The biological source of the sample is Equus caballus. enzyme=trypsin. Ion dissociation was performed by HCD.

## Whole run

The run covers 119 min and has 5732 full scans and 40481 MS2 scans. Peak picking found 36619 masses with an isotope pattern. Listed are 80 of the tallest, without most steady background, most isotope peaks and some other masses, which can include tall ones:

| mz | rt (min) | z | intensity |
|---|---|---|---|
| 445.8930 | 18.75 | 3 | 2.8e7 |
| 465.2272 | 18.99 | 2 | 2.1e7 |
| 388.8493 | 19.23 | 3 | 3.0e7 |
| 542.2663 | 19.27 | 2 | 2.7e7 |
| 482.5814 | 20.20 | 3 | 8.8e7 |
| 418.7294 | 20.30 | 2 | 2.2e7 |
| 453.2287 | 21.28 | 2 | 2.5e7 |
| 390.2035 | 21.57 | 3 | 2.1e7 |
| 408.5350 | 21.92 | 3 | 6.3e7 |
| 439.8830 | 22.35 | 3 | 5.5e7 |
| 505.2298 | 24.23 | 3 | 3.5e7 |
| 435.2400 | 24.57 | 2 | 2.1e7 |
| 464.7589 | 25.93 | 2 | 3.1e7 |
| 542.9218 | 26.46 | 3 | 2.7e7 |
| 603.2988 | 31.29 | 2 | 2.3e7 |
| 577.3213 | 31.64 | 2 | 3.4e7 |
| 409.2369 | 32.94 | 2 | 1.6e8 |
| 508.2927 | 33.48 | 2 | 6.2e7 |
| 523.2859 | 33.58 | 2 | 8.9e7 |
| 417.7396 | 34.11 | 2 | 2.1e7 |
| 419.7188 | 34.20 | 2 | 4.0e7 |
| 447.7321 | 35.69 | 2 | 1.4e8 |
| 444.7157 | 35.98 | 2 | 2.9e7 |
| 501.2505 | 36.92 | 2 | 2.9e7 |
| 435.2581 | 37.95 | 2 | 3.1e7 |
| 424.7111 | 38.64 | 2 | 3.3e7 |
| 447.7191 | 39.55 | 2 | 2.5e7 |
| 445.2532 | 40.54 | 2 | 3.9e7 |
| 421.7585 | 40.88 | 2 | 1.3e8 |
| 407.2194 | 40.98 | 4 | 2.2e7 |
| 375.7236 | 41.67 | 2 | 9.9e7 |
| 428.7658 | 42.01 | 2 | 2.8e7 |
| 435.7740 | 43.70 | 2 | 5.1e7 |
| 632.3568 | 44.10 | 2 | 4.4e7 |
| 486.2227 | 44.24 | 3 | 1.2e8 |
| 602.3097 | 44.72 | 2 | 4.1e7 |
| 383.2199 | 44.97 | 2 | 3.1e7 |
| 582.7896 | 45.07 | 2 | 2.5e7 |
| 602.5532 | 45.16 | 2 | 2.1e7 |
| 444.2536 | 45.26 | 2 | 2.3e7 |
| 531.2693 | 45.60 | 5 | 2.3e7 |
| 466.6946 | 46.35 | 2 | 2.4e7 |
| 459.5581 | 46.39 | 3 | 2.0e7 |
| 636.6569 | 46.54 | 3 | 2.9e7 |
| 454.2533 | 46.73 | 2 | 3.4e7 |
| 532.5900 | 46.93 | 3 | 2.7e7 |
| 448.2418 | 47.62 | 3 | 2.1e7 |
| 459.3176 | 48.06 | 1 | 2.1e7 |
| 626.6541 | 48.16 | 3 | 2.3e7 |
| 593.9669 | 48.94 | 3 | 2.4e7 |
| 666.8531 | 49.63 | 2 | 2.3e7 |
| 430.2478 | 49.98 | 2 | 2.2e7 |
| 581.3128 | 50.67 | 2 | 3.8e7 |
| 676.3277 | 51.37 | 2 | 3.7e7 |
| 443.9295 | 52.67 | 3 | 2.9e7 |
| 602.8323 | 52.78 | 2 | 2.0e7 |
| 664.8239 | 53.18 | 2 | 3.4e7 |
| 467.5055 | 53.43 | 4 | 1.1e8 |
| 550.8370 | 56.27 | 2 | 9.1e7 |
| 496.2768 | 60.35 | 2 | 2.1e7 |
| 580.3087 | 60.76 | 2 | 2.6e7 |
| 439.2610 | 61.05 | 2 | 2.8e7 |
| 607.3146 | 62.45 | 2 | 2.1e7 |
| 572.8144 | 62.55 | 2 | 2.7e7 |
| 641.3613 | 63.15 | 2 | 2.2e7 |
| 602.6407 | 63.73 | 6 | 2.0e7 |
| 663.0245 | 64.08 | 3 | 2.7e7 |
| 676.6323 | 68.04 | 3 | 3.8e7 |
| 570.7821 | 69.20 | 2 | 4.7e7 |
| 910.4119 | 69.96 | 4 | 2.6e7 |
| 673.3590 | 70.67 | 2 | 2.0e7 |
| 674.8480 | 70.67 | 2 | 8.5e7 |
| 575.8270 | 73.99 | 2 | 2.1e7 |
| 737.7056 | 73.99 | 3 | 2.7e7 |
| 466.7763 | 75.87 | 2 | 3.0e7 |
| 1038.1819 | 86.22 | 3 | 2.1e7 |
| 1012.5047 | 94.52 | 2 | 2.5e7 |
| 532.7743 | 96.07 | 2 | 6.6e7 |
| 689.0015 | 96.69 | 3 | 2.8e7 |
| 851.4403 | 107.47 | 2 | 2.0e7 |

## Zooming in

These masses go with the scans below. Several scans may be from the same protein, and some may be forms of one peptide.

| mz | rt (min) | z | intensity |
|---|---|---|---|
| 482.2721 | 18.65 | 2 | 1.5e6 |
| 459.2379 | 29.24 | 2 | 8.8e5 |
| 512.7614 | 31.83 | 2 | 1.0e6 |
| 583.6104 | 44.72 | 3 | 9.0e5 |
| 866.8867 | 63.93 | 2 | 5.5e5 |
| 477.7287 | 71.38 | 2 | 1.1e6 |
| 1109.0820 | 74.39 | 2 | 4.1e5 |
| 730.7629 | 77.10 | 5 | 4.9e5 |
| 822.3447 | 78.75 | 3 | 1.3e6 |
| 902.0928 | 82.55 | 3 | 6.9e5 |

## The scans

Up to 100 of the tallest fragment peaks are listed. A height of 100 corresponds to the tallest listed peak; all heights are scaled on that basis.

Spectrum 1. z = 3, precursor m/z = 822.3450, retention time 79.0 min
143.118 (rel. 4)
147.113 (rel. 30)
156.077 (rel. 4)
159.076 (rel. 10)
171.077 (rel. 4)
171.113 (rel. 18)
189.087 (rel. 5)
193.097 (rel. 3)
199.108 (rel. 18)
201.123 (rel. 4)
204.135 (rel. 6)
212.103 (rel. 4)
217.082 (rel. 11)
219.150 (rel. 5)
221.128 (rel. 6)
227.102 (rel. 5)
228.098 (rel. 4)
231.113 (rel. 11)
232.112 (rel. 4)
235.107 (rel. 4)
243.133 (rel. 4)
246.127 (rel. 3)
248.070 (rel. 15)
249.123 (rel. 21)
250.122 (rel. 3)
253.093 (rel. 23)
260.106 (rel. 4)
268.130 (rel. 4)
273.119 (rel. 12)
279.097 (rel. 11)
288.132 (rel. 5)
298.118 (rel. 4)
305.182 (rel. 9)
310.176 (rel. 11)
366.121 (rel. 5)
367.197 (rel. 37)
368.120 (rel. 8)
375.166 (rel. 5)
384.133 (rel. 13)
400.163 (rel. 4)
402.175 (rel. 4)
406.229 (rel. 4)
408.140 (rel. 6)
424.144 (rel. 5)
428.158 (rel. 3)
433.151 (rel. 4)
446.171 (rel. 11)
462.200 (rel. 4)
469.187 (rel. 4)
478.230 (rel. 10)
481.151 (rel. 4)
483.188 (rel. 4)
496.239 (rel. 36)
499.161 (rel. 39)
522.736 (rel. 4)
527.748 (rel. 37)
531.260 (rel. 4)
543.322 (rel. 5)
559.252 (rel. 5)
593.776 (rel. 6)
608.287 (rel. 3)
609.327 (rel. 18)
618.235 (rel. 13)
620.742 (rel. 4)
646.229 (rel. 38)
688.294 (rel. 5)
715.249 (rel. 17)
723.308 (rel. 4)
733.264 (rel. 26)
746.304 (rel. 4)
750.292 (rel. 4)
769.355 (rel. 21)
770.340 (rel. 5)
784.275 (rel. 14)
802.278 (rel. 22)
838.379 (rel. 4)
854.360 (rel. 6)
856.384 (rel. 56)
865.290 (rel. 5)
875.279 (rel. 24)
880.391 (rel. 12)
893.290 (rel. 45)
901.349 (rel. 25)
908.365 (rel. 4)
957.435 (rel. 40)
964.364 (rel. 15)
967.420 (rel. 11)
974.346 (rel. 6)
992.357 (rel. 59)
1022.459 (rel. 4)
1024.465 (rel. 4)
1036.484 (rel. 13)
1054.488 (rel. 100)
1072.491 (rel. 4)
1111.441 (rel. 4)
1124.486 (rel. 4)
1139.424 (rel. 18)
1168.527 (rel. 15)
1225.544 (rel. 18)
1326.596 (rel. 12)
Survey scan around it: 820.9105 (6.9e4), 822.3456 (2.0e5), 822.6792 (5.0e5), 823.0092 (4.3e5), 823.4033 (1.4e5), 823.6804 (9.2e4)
ID: MDHDFSC(cam)VFTGNPTSC(cam)IEGYK, 99%
From: Uncharacterized protein (LOC102148236, A0A9L0RG39)
Peaks accounted for:
mz,ion
147.113,y1
159.076,internal TG
171.077,internal TS-H2O
171.113,internal PT-CO
189.087,internal TS
199.108,internal PT
212.103,internal NP
221.128,internal FT-CO
231.113,internal FT-H2O
232.112,internal C(cam)V-CO
235.107,internal FS
243.133,internal IE
248.070,internal SC(cam)
249.123,internal FT
253.093,internal DH
260.106,internal C(cam)V
273.119,internal TGN
310.176,y2
366.121,b3-H2O
367.197,y3
368.120,internal DHD
384.133,b3
400.163,internal HDF
446.171,internal PTSC(cam)
462.200,internal TSC(cam)I
478.230,y4-H2O
481.151,b4-H2O
496.239,y4
499.161,b4
527.748,y9++
559.252,internal PTSC(cam)I
609.327,y5
618.235,a5
620.742,b10++
646.229,b5
688.294,internal PTSC(cam)IE
715.249,b6-H2O
733.264,b6
769.355,y6
838.379,y7-H2O
856.384,y7
875.279,b7-H2O
893.290,b7
957.435,y8
964.364,a8
974.346,b8-H2O
992.357,b8
1036.484,y9-H2O
1054.488,y9
1111.441,a9
1139.424,b9
1168.527,y10
1225.544,y11
1326.596,y12

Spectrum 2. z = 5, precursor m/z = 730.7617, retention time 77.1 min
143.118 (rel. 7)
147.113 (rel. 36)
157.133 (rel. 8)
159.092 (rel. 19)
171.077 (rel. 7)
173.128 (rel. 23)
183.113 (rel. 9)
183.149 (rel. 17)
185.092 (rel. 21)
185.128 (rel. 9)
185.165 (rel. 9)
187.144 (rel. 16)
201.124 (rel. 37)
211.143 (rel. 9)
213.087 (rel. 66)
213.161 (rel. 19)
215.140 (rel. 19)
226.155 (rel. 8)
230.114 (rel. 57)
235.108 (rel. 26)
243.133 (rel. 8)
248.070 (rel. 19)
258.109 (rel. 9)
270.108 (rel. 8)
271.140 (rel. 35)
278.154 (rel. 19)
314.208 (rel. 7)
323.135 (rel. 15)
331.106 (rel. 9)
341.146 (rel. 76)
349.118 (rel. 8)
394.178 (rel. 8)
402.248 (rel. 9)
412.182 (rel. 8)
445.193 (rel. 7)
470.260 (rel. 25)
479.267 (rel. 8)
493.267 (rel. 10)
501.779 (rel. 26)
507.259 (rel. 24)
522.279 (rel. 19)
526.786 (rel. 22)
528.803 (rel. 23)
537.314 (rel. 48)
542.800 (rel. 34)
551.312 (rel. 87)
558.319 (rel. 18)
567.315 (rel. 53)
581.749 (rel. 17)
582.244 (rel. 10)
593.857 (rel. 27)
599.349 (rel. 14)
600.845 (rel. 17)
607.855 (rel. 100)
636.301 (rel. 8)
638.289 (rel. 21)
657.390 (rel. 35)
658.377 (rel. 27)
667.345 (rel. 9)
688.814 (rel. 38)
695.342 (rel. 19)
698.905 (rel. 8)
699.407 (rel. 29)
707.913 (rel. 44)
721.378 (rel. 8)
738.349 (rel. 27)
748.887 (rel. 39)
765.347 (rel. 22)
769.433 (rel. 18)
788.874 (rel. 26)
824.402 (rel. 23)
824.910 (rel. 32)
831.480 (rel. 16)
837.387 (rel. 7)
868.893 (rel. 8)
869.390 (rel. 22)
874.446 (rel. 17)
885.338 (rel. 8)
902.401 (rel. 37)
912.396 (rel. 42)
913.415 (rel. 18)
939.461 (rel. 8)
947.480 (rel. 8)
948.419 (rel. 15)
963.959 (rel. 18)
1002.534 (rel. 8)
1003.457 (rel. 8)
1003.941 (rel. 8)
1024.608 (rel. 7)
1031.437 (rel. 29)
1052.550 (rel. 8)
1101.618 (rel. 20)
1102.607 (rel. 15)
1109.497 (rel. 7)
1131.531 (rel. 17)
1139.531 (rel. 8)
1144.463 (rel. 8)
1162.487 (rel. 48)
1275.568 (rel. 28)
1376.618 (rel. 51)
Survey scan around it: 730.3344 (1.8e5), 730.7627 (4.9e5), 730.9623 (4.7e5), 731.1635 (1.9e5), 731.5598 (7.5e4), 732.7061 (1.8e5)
ID: AGQHKPLVNGVIVTPDQASC(cam)TVTLMEHEEGTAMK at M+1, 98%
From: Uncharacterized protein (LOC102148236, A0A9L0RG39)
Peaks accounted for:
mz,ion
147.113,y1
173.128,internal VT-CO
183.113,internal VT-H2O
183.149,internal PL-CO
185.092,internal PD-CO
185.165,internal LV-CO
187.144,internal TL-CO
201.124,internal VT
211.143,internal PL
213.087,internal PD
213.161,internal LV
215.140,internal TL
226.155,internal KP
230.114,internal GTA
248.070,internal SC(cam)
271.140,internal VNG
278.154,y2
314.208,internal IVT
331.106,internal SC(cam)T-H2O
341.146,internal PDQ
349.118,internal SC(cam)T
394.178,b4
412.182,internal PDQA
493.267,b10-NH3++
501.779,b10++
507.259,y5
522.279,b5
542.800,b11-NH3++
551.312,b11++
581.749,y10++
599.349,b12-NH3++
607.855,b12++
636.301,y6
638.289,y11++
657.390,b13++
688.814,y12++
698.905,b14-H2O++
699.407,b14-NH3++
707.913,b14++
738.349,y13++
765.347,y7
788.874,y14++
831.480,b8
868.893,y15++
869.390,y15++ M+1
902.401,y8
912.396,y16++
1031.437,y9
1101.618,b11
1144.463,y10-H2O
1162.487,y10
1275.568,y11
1376.618,y12

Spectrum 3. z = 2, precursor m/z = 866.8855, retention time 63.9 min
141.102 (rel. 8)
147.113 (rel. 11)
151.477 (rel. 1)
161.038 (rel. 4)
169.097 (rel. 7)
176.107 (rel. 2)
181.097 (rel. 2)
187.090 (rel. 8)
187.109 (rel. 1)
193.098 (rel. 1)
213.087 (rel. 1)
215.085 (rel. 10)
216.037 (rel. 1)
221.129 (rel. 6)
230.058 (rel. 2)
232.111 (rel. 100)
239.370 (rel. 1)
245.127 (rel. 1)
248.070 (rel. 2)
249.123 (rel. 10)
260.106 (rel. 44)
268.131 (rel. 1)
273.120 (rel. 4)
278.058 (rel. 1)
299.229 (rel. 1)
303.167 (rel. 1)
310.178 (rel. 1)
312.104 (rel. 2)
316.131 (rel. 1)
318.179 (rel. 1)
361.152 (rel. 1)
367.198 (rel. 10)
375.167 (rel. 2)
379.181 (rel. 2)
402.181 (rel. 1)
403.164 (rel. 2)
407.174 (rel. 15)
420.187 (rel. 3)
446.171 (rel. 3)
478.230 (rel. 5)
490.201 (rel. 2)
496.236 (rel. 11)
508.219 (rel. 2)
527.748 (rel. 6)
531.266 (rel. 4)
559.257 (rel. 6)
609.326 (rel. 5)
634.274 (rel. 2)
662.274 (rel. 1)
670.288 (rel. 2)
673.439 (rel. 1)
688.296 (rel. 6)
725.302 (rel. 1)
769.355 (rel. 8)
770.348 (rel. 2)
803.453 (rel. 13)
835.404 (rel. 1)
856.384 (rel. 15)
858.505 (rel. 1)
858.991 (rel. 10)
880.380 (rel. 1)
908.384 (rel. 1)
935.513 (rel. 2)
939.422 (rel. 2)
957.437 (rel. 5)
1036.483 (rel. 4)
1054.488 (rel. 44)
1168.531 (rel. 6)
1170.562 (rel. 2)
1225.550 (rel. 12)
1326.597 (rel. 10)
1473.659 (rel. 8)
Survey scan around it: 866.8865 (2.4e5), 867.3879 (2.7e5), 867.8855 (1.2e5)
Relative to scan 1, the neutral mass is about 732.26 Da lighter. The peaks in common include that scan's y6, y7, y8, y9, y9++, y10, y11 and y12. Shifted by that mass: scan 1's b8 to 260.106 (b2 here), b9 to 407.174 (b3 here).
ID: C(cam)VFTGNPTSC(cam)IEGYK, 99%
From: Uncharacterized protein (LOC102148236, A0A9L0RG39)
Peaks accounted for:
mz,ion
147.113,y1
221.129,internal FT-CO
230.058,internal SC(cam)-H2O
232.111,a2
248.070,internal SC(cam)
249.123,internal FT
260.106,b2
273.120,internal TGN
310.178,y2
361.152,internal SC(cam)I
367.198,y3
379.181,a3
403.164,internal C(cam)IE
407.174,b3
420.187,y7-NH3++
446.171,internal PTSC(cam)
478.230,y4-H2O
496.236,y4
508.219,b4
527.748,y9++
559.257,internal PTSC(cam)I
609.326,y5
688.296,internal PTSC(cam)IE
769.355,y6
856.384,y7
939.422,y8-H2O
957.437,y8
1036.483,y9-H2O
1054.488,y9
1168.531,y10
1225.550,y11
1326.597,y12
1473.659,y13

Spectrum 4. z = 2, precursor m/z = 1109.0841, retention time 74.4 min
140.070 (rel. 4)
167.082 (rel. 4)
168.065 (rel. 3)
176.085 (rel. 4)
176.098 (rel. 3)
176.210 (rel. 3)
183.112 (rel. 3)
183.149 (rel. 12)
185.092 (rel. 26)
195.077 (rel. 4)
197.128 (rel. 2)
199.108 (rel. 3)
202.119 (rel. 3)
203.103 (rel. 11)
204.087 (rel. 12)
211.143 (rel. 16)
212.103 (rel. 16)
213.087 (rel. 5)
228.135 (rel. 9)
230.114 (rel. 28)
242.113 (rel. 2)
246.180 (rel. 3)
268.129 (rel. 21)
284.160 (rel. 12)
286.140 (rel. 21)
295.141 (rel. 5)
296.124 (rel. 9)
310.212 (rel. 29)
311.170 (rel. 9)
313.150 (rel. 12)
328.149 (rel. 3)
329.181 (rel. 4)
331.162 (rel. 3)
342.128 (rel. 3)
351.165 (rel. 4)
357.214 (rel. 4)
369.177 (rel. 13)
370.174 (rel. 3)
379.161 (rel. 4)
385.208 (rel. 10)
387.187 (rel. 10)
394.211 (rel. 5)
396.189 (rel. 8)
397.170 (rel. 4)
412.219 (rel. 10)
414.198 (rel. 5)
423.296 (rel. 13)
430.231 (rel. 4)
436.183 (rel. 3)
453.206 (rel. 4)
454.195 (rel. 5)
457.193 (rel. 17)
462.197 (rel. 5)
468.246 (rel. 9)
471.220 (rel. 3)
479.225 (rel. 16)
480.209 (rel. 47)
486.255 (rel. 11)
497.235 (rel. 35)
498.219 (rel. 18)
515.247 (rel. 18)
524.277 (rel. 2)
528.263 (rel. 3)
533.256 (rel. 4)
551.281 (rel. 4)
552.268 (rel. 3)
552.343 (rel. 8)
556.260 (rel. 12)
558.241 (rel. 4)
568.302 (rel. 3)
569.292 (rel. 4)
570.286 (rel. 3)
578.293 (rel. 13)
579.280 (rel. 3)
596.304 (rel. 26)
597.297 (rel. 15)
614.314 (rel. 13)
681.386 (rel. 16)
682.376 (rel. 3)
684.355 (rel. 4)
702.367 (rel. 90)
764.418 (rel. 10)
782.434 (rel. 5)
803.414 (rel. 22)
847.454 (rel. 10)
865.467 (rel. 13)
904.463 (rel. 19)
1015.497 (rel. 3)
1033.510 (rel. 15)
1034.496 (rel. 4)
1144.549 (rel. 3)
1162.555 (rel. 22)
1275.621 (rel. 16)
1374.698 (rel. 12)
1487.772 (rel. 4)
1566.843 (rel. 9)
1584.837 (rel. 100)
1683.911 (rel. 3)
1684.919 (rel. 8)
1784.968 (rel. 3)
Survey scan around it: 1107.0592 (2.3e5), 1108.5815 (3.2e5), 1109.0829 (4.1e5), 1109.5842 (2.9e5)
ID: QTTTTVPIVIEETTPTEEVK at M+1, 90%; TQTTTVPIVIEETTPTEEVK at M+1, 5%
From: Uncharacterized protein (LOC102148236, A0A9L0RG39)
Fragments explained for the leading candidate:
mz,ion
183.149,internal PI-CO
185.092,internal TT-H2O
197.128,internal VP
199.108,internal TP
202.119,a2
203.103,internal TT
211.143,internal PI
212.103,b2-H2O
213.087,b2-NH3
230.114,b2
246.180,y2
310.212,internal VPI
313.150,b3-H2O
328.149,internal PTE
331.162,b3
357.214,y3-H2O
414.198,b4-H2O
423.296,internal PIVI
457.193,internal PTEE
486.255,y4-H2O
515.247,b5-H2O
533.256,b5
552.343,internal PIVIE
556.260,internal PTEEV
614.314,b6-H2O
681.386,internal PIVIEE
684.355,y6-H2O
702.367,y6
803.414,y7
904.463,y8
1015.497,y9-H2O
1033.510,y9
1144.549,y10-H2O
1162.555,y10
1275.621,y11
1374.698,y12
1487.772,y13
1566.843,y14-H2O
1584.837,y14
1683.911,y15
1684.919,y15 M+1
1784.968,y16

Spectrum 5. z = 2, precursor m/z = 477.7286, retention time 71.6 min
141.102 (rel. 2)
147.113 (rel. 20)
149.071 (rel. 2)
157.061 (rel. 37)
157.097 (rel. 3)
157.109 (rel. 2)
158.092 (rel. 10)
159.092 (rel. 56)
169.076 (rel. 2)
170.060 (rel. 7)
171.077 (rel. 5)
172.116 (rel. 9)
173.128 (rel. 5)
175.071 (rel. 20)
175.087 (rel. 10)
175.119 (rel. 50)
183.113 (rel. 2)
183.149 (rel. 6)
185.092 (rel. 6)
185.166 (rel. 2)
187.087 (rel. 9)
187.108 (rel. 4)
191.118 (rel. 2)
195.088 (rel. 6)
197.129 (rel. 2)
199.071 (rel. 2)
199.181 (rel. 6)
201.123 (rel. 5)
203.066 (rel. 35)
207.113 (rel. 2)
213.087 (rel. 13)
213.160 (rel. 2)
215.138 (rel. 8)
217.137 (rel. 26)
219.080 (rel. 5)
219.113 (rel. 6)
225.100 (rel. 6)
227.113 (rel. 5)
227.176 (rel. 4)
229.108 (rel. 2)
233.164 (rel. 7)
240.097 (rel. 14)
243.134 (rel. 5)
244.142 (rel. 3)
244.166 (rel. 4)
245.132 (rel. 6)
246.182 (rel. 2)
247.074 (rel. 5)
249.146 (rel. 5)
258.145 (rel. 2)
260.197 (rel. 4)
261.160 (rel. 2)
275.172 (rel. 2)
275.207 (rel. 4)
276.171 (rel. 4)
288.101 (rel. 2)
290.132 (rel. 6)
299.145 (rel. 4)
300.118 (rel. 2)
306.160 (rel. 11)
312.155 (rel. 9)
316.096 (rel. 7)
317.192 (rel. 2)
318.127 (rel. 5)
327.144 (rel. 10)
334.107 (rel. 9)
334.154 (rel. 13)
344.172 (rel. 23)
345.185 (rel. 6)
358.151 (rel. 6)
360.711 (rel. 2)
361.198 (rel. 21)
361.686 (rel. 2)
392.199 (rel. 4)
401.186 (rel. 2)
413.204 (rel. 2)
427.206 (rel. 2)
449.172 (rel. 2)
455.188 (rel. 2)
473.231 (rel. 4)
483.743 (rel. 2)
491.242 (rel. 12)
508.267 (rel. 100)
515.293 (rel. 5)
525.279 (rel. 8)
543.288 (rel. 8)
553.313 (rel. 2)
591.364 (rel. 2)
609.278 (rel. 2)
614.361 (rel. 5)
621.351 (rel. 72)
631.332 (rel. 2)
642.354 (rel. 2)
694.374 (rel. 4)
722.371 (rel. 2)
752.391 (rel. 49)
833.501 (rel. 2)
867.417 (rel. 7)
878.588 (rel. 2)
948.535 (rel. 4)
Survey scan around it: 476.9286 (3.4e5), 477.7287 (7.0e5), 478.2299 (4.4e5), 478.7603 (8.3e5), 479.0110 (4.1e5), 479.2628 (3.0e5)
ID: SDMIFWR, 99%
From: Uncharacterized protein (LOC102148236, A0A9L0RG39)
Peaks accounted for:
mz,ion
157.109,y1-H2O
158.092,y1-NH3
159.092,immonium W
175.071,a2
175.119,y1
203.066,b2
217.137,internal MI-CO
219.080,internal DM-CO
233.164,internal IF-CO
245.132,internal MI
247.074,internal DM
261.160,internal IF
306.160,internal FW-CO
316.096,b3-H2O
334.107,b3
334.154,internal FW
344.172,y2-NH3
361.198,y2
392.199,internal MIF
491.242,y3-NH3
508.267,y3
621.351,y4
752.391,y5
867.417,y6

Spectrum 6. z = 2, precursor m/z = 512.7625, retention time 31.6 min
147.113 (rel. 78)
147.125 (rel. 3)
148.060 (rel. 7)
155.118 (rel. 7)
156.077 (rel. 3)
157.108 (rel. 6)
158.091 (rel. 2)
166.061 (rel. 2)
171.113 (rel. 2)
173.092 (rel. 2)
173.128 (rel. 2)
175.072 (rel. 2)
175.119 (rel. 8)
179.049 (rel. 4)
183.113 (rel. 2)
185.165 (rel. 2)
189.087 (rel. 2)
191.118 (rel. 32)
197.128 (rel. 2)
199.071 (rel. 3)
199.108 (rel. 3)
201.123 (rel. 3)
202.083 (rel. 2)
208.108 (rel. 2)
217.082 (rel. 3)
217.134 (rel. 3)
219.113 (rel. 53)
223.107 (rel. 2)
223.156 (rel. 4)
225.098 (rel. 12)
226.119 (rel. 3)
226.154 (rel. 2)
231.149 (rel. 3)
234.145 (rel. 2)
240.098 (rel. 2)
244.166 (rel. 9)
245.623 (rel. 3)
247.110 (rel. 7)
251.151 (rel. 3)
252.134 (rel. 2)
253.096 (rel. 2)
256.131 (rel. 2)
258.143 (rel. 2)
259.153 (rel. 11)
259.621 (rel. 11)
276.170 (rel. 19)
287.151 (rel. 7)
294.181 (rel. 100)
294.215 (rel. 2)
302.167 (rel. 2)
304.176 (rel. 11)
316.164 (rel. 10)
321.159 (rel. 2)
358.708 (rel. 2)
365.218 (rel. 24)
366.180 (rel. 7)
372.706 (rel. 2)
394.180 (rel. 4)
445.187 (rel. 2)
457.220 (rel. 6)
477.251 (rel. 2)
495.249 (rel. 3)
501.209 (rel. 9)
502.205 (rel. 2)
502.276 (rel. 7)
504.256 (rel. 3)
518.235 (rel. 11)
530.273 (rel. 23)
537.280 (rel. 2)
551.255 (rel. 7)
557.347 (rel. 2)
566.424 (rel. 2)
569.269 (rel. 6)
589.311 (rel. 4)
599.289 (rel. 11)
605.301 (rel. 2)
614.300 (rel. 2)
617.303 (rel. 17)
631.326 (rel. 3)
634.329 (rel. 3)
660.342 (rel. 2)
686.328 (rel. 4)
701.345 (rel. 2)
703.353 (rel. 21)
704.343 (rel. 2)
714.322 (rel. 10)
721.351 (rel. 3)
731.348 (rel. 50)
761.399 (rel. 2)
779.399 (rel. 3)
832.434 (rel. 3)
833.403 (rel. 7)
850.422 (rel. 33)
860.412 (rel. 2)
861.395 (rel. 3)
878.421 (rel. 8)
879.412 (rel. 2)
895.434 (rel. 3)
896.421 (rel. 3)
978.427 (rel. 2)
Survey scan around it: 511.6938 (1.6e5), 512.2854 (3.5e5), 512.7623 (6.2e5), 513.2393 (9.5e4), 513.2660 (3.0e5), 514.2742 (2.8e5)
ID: RFPESNFK, 95%
From: Uncharacterized protein (LOC102148236, A0A9L0RG39)
Peaks accounted for:
mz,ion
147.113,y1
189.087,internal ES-CO
199.071,internal ES-H2O
202.083,internal SN
217.082,internal ES
276.170,y2-H2O
287.151,b2-NH3
294.181,y2
304.176,b2
366.180,b6++
477.251,y4-H2O
502.276,a4
504.256,parent-NH3++
530.273,b4
589.311,a5
599.289,b5-H2O
617.303,b5
703.353,a6
714.322,b6-NH3
721.351,y6
731.348,b6
850.422,a7
860.412,b7-H2O
861.395,b7-NH3
878.421,b7

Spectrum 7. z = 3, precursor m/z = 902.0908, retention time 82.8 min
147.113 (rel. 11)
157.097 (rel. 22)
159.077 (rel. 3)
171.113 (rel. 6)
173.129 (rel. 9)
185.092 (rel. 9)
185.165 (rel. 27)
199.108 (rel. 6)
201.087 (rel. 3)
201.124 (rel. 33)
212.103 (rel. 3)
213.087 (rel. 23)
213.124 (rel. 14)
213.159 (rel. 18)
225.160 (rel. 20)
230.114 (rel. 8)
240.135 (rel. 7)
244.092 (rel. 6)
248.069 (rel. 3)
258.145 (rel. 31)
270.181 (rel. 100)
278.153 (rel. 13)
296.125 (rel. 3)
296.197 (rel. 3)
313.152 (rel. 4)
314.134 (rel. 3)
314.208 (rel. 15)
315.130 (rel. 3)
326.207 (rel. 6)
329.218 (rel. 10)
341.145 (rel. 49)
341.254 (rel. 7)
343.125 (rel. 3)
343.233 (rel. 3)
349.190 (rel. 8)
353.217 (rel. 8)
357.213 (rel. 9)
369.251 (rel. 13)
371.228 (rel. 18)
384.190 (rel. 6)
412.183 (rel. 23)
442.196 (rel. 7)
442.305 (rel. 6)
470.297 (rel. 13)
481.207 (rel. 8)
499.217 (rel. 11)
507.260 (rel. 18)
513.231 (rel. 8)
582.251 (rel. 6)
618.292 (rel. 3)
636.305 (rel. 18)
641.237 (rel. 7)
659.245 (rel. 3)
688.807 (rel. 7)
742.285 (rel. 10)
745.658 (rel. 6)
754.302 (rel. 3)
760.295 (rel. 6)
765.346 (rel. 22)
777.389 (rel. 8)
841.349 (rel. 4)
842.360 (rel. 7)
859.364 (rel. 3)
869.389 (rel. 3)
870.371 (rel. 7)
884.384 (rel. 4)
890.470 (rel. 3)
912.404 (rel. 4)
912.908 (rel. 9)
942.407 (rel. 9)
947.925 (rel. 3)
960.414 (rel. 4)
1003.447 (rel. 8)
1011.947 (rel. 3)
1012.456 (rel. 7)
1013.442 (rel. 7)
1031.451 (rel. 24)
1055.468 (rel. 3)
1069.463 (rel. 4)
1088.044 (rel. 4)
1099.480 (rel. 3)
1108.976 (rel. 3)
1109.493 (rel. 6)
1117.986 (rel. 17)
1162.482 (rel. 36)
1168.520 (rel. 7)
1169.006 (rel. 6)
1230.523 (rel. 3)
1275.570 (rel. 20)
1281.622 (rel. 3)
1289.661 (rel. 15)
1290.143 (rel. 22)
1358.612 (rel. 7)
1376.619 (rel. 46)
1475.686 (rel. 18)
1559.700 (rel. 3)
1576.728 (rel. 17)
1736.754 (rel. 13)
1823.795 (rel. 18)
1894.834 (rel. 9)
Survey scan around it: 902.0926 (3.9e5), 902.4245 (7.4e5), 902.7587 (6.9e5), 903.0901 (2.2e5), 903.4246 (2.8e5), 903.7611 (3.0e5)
ID: GVIVTPDQASC(cam)TVTLMEHEEGTAMK, 99%
From: Uncharacterized protein (LOC102148236, A0A9L0RG39)
Peaks accounted for:
mz,ion
147.113,y1
157.097,b2
159.077,internal AS
171.113,internal TP-CO
173.129,internal VT-CO
185.092,internal PD-CO
185.165,internal VI-CO
199.108,internal TP
201.124,internal VT
212.103,internal GTA-H2O
213.087,internal PD
213.159,internal VI
230.114,internal GTA
244.092,internal DQ
248.069,internal SC(cam)
270.181,b3
278.153,y2
296.125,internal TPD-H2O
296.197,internal IVT-H2O
314.134,internal TPD
314.208,internal IVT
315.130,internal DQA
341.145,internal PDQ
341.254,a4
349.190,y3
369.251,b4
412.183,internal PDQA
442.196,internal TPDQ
442.305,a5
470.297,b5
499.217,internal PDQAS
507.260,y5
618.292,y6-H2O
636.305,y6
659.245,internal PDQASC(cam)
688.807,y12++
765.346,y7
884.384,y8-H2O
912.404,y16++
947.925,y17++
1011.947,y18++
1013.442,y9-H2O
1031.451,y9
1069.463,y19++
1108.976,y20-H2O++
1117.986,y20++
1162.482,y10
1168.520,y21++
1275.570,y11
1358.612,y12-H2O
1376.619,y12
1475.686,y13
1559.700,y14-NH3
1576.728,y14
1736.754,y15
1823.795,y16
1894.834,y17

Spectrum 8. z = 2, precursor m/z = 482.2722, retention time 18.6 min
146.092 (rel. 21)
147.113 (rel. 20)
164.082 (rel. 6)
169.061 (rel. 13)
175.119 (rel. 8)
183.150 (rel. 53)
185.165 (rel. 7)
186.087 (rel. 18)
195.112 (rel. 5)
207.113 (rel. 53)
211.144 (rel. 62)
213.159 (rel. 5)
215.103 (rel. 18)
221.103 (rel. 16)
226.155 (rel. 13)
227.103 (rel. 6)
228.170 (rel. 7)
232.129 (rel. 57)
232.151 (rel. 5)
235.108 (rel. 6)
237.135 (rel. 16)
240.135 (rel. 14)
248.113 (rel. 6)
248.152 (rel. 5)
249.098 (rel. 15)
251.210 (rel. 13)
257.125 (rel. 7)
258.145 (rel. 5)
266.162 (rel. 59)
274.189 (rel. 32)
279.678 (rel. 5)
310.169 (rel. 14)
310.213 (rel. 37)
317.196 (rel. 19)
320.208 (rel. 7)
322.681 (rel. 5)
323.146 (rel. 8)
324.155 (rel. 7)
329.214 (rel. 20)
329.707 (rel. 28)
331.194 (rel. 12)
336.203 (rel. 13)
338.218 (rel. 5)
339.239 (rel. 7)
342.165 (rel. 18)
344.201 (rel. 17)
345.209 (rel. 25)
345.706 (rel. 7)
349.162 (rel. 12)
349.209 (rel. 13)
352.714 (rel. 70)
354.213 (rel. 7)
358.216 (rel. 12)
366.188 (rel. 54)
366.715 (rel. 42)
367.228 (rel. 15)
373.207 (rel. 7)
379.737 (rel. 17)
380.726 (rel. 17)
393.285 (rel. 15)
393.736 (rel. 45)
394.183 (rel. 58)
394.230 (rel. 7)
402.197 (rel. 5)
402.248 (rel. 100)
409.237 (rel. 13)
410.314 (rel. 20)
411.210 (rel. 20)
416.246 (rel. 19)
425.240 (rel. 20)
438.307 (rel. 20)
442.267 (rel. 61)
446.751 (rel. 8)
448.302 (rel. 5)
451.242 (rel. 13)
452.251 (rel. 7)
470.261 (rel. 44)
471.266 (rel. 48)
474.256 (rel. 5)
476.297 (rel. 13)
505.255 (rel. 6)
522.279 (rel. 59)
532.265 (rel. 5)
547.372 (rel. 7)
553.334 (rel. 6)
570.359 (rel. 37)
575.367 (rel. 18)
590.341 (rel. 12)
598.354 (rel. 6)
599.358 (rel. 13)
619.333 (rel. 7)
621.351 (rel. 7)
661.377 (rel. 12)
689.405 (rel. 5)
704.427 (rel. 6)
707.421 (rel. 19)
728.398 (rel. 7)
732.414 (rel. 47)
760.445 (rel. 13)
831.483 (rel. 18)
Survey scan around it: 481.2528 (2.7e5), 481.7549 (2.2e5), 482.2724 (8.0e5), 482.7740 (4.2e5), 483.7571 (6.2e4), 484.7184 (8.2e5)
ID: AGQHKPLVN, 99%
From: Uncharacterized protein (LOC102148236, A0A9L0RG39)
Peaks accounted for:
mz,ion
215.103,y2-NH3
232.129,y2
257.125,b3
310.169,b6++
310.213,internal PLV
323.146,internal GQH
339.239,internal KPL
354.213,y6++
366.188,a4
366.715,b7++
394.183,b4
416.246,b8++
425.240,y4-NH3
438.307,internal KPLV
442.267,y4
446.751,y8++
451.242,internal GQHK
476.297,internal HKPL
505.255,b5-NH3
522.279,b5
553.334,y5-NH3
570.359,y5
619.333,b6
707.421,y6
732.414,b7
831.483,b8

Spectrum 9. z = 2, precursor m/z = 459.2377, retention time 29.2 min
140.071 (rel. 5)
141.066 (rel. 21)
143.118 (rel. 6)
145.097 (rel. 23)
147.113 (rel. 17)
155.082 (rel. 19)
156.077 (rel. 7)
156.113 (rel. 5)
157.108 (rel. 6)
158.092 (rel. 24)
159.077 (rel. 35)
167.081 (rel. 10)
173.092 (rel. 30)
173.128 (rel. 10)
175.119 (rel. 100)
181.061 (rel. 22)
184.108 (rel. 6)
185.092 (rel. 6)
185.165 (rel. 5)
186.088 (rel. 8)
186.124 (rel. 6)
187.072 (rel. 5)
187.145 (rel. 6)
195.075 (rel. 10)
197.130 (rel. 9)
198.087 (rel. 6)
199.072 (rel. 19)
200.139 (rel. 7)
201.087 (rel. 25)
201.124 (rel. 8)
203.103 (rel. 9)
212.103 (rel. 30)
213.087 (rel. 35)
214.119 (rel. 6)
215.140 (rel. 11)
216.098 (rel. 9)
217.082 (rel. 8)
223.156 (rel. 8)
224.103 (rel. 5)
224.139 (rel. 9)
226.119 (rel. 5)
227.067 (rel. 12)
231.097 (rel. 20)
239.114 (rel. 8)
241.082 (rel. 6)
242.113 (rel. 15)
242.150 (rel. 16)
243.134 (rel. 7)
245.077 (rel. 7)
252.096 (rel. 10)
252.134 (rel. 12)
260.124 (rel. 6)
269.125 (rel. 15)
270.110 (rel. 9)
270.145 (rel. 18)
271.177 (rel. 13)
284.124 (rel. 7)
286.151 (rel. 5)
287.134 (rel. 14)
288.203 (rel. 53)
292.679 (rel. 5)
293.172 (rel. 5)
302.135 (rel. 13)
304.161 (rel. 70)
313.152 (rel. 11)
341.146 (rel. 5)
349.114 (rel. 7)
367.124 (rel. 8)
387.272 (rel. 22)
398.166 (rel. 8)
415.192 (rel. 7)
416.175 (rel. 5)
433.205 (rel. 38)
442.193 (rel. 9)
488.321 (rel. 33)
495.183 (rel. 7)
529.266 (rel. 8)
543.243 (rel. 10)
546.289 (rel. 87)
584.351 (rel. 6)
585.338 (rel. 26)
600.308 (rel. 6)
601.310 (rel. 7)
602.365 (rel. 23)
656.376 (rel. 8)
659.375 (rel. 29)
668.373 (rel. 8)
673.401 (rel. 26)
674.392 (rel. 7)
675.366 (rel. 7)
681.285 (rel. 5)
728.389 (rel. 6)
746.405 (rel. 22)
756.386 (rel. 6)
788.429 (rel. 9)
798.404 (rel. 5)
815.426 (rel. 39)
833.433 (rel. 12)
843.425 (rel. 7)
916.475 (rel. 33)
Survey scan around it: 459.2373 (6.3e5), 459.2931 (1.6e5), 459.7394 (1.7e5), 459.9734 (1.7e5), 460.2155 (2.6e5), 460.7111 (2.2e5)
ID: EDANTVLR, 99%
From: Uncharacterized protein (LOC102148236, A0A9L0RG39)
Peaks accounted for:
mz,ion
157.108,y1-H2O
158.092,y1-NH3
175.119,y1
217.082,a2
227.067,b2-H2O
245.077,b2
269.125,internal ANT-H2O
271.177,y2-NH3
287.134,internal ANT
288.203,y2
292.679,y5-H2O++
293.172,y5-NH3++
387.272,y3
488.321,y4
584.351,y5-H2O
585.338,y5-NH3
602.365,y5
656.376,y6-NH3
673.401,y6
788.429,y7

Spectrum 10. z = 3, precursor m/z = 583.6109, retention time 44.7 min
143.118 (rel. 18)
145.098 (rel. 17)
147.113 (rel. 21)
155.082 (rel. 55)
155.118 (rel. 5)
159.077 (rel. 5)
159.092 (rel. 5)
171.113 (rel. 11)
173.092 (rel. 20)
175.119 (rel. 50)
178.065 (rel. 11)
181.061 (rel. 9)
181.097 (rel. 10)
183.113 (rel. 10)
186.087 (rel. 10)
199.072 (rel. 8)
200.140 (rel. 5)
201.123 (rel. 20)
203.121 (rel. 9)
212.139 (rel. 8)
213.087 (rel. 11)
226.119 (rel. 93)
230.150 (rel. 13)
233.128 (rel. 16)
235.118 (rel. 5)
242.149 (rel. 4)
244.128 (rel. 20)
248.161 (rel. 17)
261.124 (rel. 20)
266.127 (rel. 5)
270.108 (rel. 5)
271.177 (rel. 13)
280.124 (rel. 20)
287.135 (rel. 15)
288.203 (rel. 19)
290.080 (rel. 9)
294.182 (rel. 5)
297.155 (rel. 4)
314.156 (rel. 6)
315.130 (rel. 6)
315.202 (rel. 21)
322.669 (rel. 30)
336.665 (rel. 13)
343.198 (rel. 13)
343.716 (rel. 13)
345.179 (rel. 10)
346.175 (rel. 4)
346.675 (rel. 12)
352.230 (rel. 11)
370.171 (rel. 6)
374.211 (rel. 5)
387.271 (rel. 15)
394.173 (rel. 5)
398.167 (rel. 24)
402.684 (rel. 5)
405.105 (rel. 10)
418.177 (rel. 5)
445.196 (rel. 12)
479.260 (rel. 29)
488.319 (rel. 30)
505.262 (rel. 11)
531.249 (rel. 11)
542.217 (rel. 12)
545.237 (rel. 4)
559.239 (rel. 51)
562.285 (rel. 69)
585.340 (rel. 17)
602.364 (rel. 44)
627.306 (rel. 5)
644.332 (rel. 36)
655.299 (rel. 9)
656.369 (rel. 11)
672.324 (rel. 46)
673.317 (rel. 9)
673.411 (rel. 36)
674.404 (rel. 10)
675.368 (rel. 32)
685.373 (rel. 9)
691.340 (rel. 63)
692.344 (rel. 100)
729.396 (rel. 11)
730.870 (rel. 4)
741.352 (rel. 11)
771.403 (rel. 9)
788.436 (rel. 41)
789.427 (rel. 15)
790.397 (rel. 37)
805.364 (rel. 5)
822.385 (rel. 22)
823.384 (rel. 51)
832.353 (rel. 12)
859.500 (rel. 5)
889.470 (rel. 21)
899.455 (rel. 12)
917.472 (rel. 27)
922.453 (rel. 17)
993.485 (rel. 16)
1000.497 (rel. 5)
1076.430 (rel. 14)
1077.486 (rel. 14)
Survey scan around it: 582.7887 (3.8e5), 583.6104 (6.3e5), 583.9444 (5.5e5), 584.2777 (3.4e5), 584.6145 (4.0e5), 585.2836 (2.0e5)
Compared with scan 9, this peptide measures about 831.35 Da heavier. Recurring here: that scan's y1, y2, y3, y4, y5, y6 and y7. Shifted by that mass: that scan's b2 to 1076.430 (b8 here).
ID: C(cam)QRNLC(cam)EDANTVLR, 99%
From: Uncharacterized protein (LOC102148236, A0A9L0RG39)
Peaks accounted for:
mz,ion
175.119,y1
271.177,y2-NH3
280.124,b4++
287.135,internal ANT
288.203,y2
336.665,b5++
387.271,y3
405.105,internal C(cam)ED
445.196,b3
488.319,y4
531.249,a4
542.217,b4-NH3
559.239,b4
585.340,y5-NH3
602.364,y5
644.332,a5
655.299,b5-NH3
656.369,y6-NH3
672.324,b5
673.411,y6
730.870,y12++
771.403,y7-NH3
788.436,y7
832.353,b6
899.455,y8-H2O
917.472,y8
1076.430,b8
1077.486,y9

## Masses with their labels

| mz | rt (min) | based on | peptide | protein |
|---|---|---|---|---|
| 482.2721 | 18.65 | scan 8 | AGQHKPLVN | Uncharacterized protein (A0A9L0RG39) |
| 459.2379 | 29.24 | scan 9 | EDANTVLR | Uncharacterized protein (A0A9L0RG39) |
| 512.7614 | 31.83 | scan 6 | RFPESNFK | Uncharacterized protein (A0A9L0RG39) |
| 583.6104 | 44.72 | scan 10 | C(cam)QRNLC(cam)EDANTVLR | Uncharacterized protein (A0A9L0RG39) |
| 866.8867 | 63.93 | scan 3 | C(cam)VFTGNPTSC(cam)IEGYK | Uncharacterized protein (A0A9L0RG39) |
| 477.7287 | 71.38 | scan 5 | SDMIFWR | Uncharacterized protein (A0A9L0RG39) |
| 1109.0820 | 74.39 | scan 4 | QTTTTVPIVIEETTPTEEVK at M+1 | Uncharacterized protein (A0A9L0RG39) |
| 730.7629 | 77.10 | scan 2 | AGQHKPLVNGVIVTPDQASC(cam)TVTLMEHEEGTAMK at M+1 | Uncharacterized protein (A0A9L0RG39) |
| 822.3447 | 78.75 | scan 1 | MDHDFSC(cam)VFTGNPTSC(cam)IEGYK | Uncharacterized protein (A0A9L0RG39) |
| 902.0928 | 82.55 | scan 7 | GVIVTPDQASC(cam)TVTLMEHEEGTAMK | Uncharacterized protein (A0A9L0RG39) |

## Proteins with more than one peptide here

- Scans 1, 2, 3, 4, 5, 6, 7, 8, 9 and 10: 10 peptides of Uncharacterized protein (LOC102148236, A0A9L0RG39). These scans cover residues 52-85, 91-118, 126-139, 146-153 and 246-265 of its 394 residues.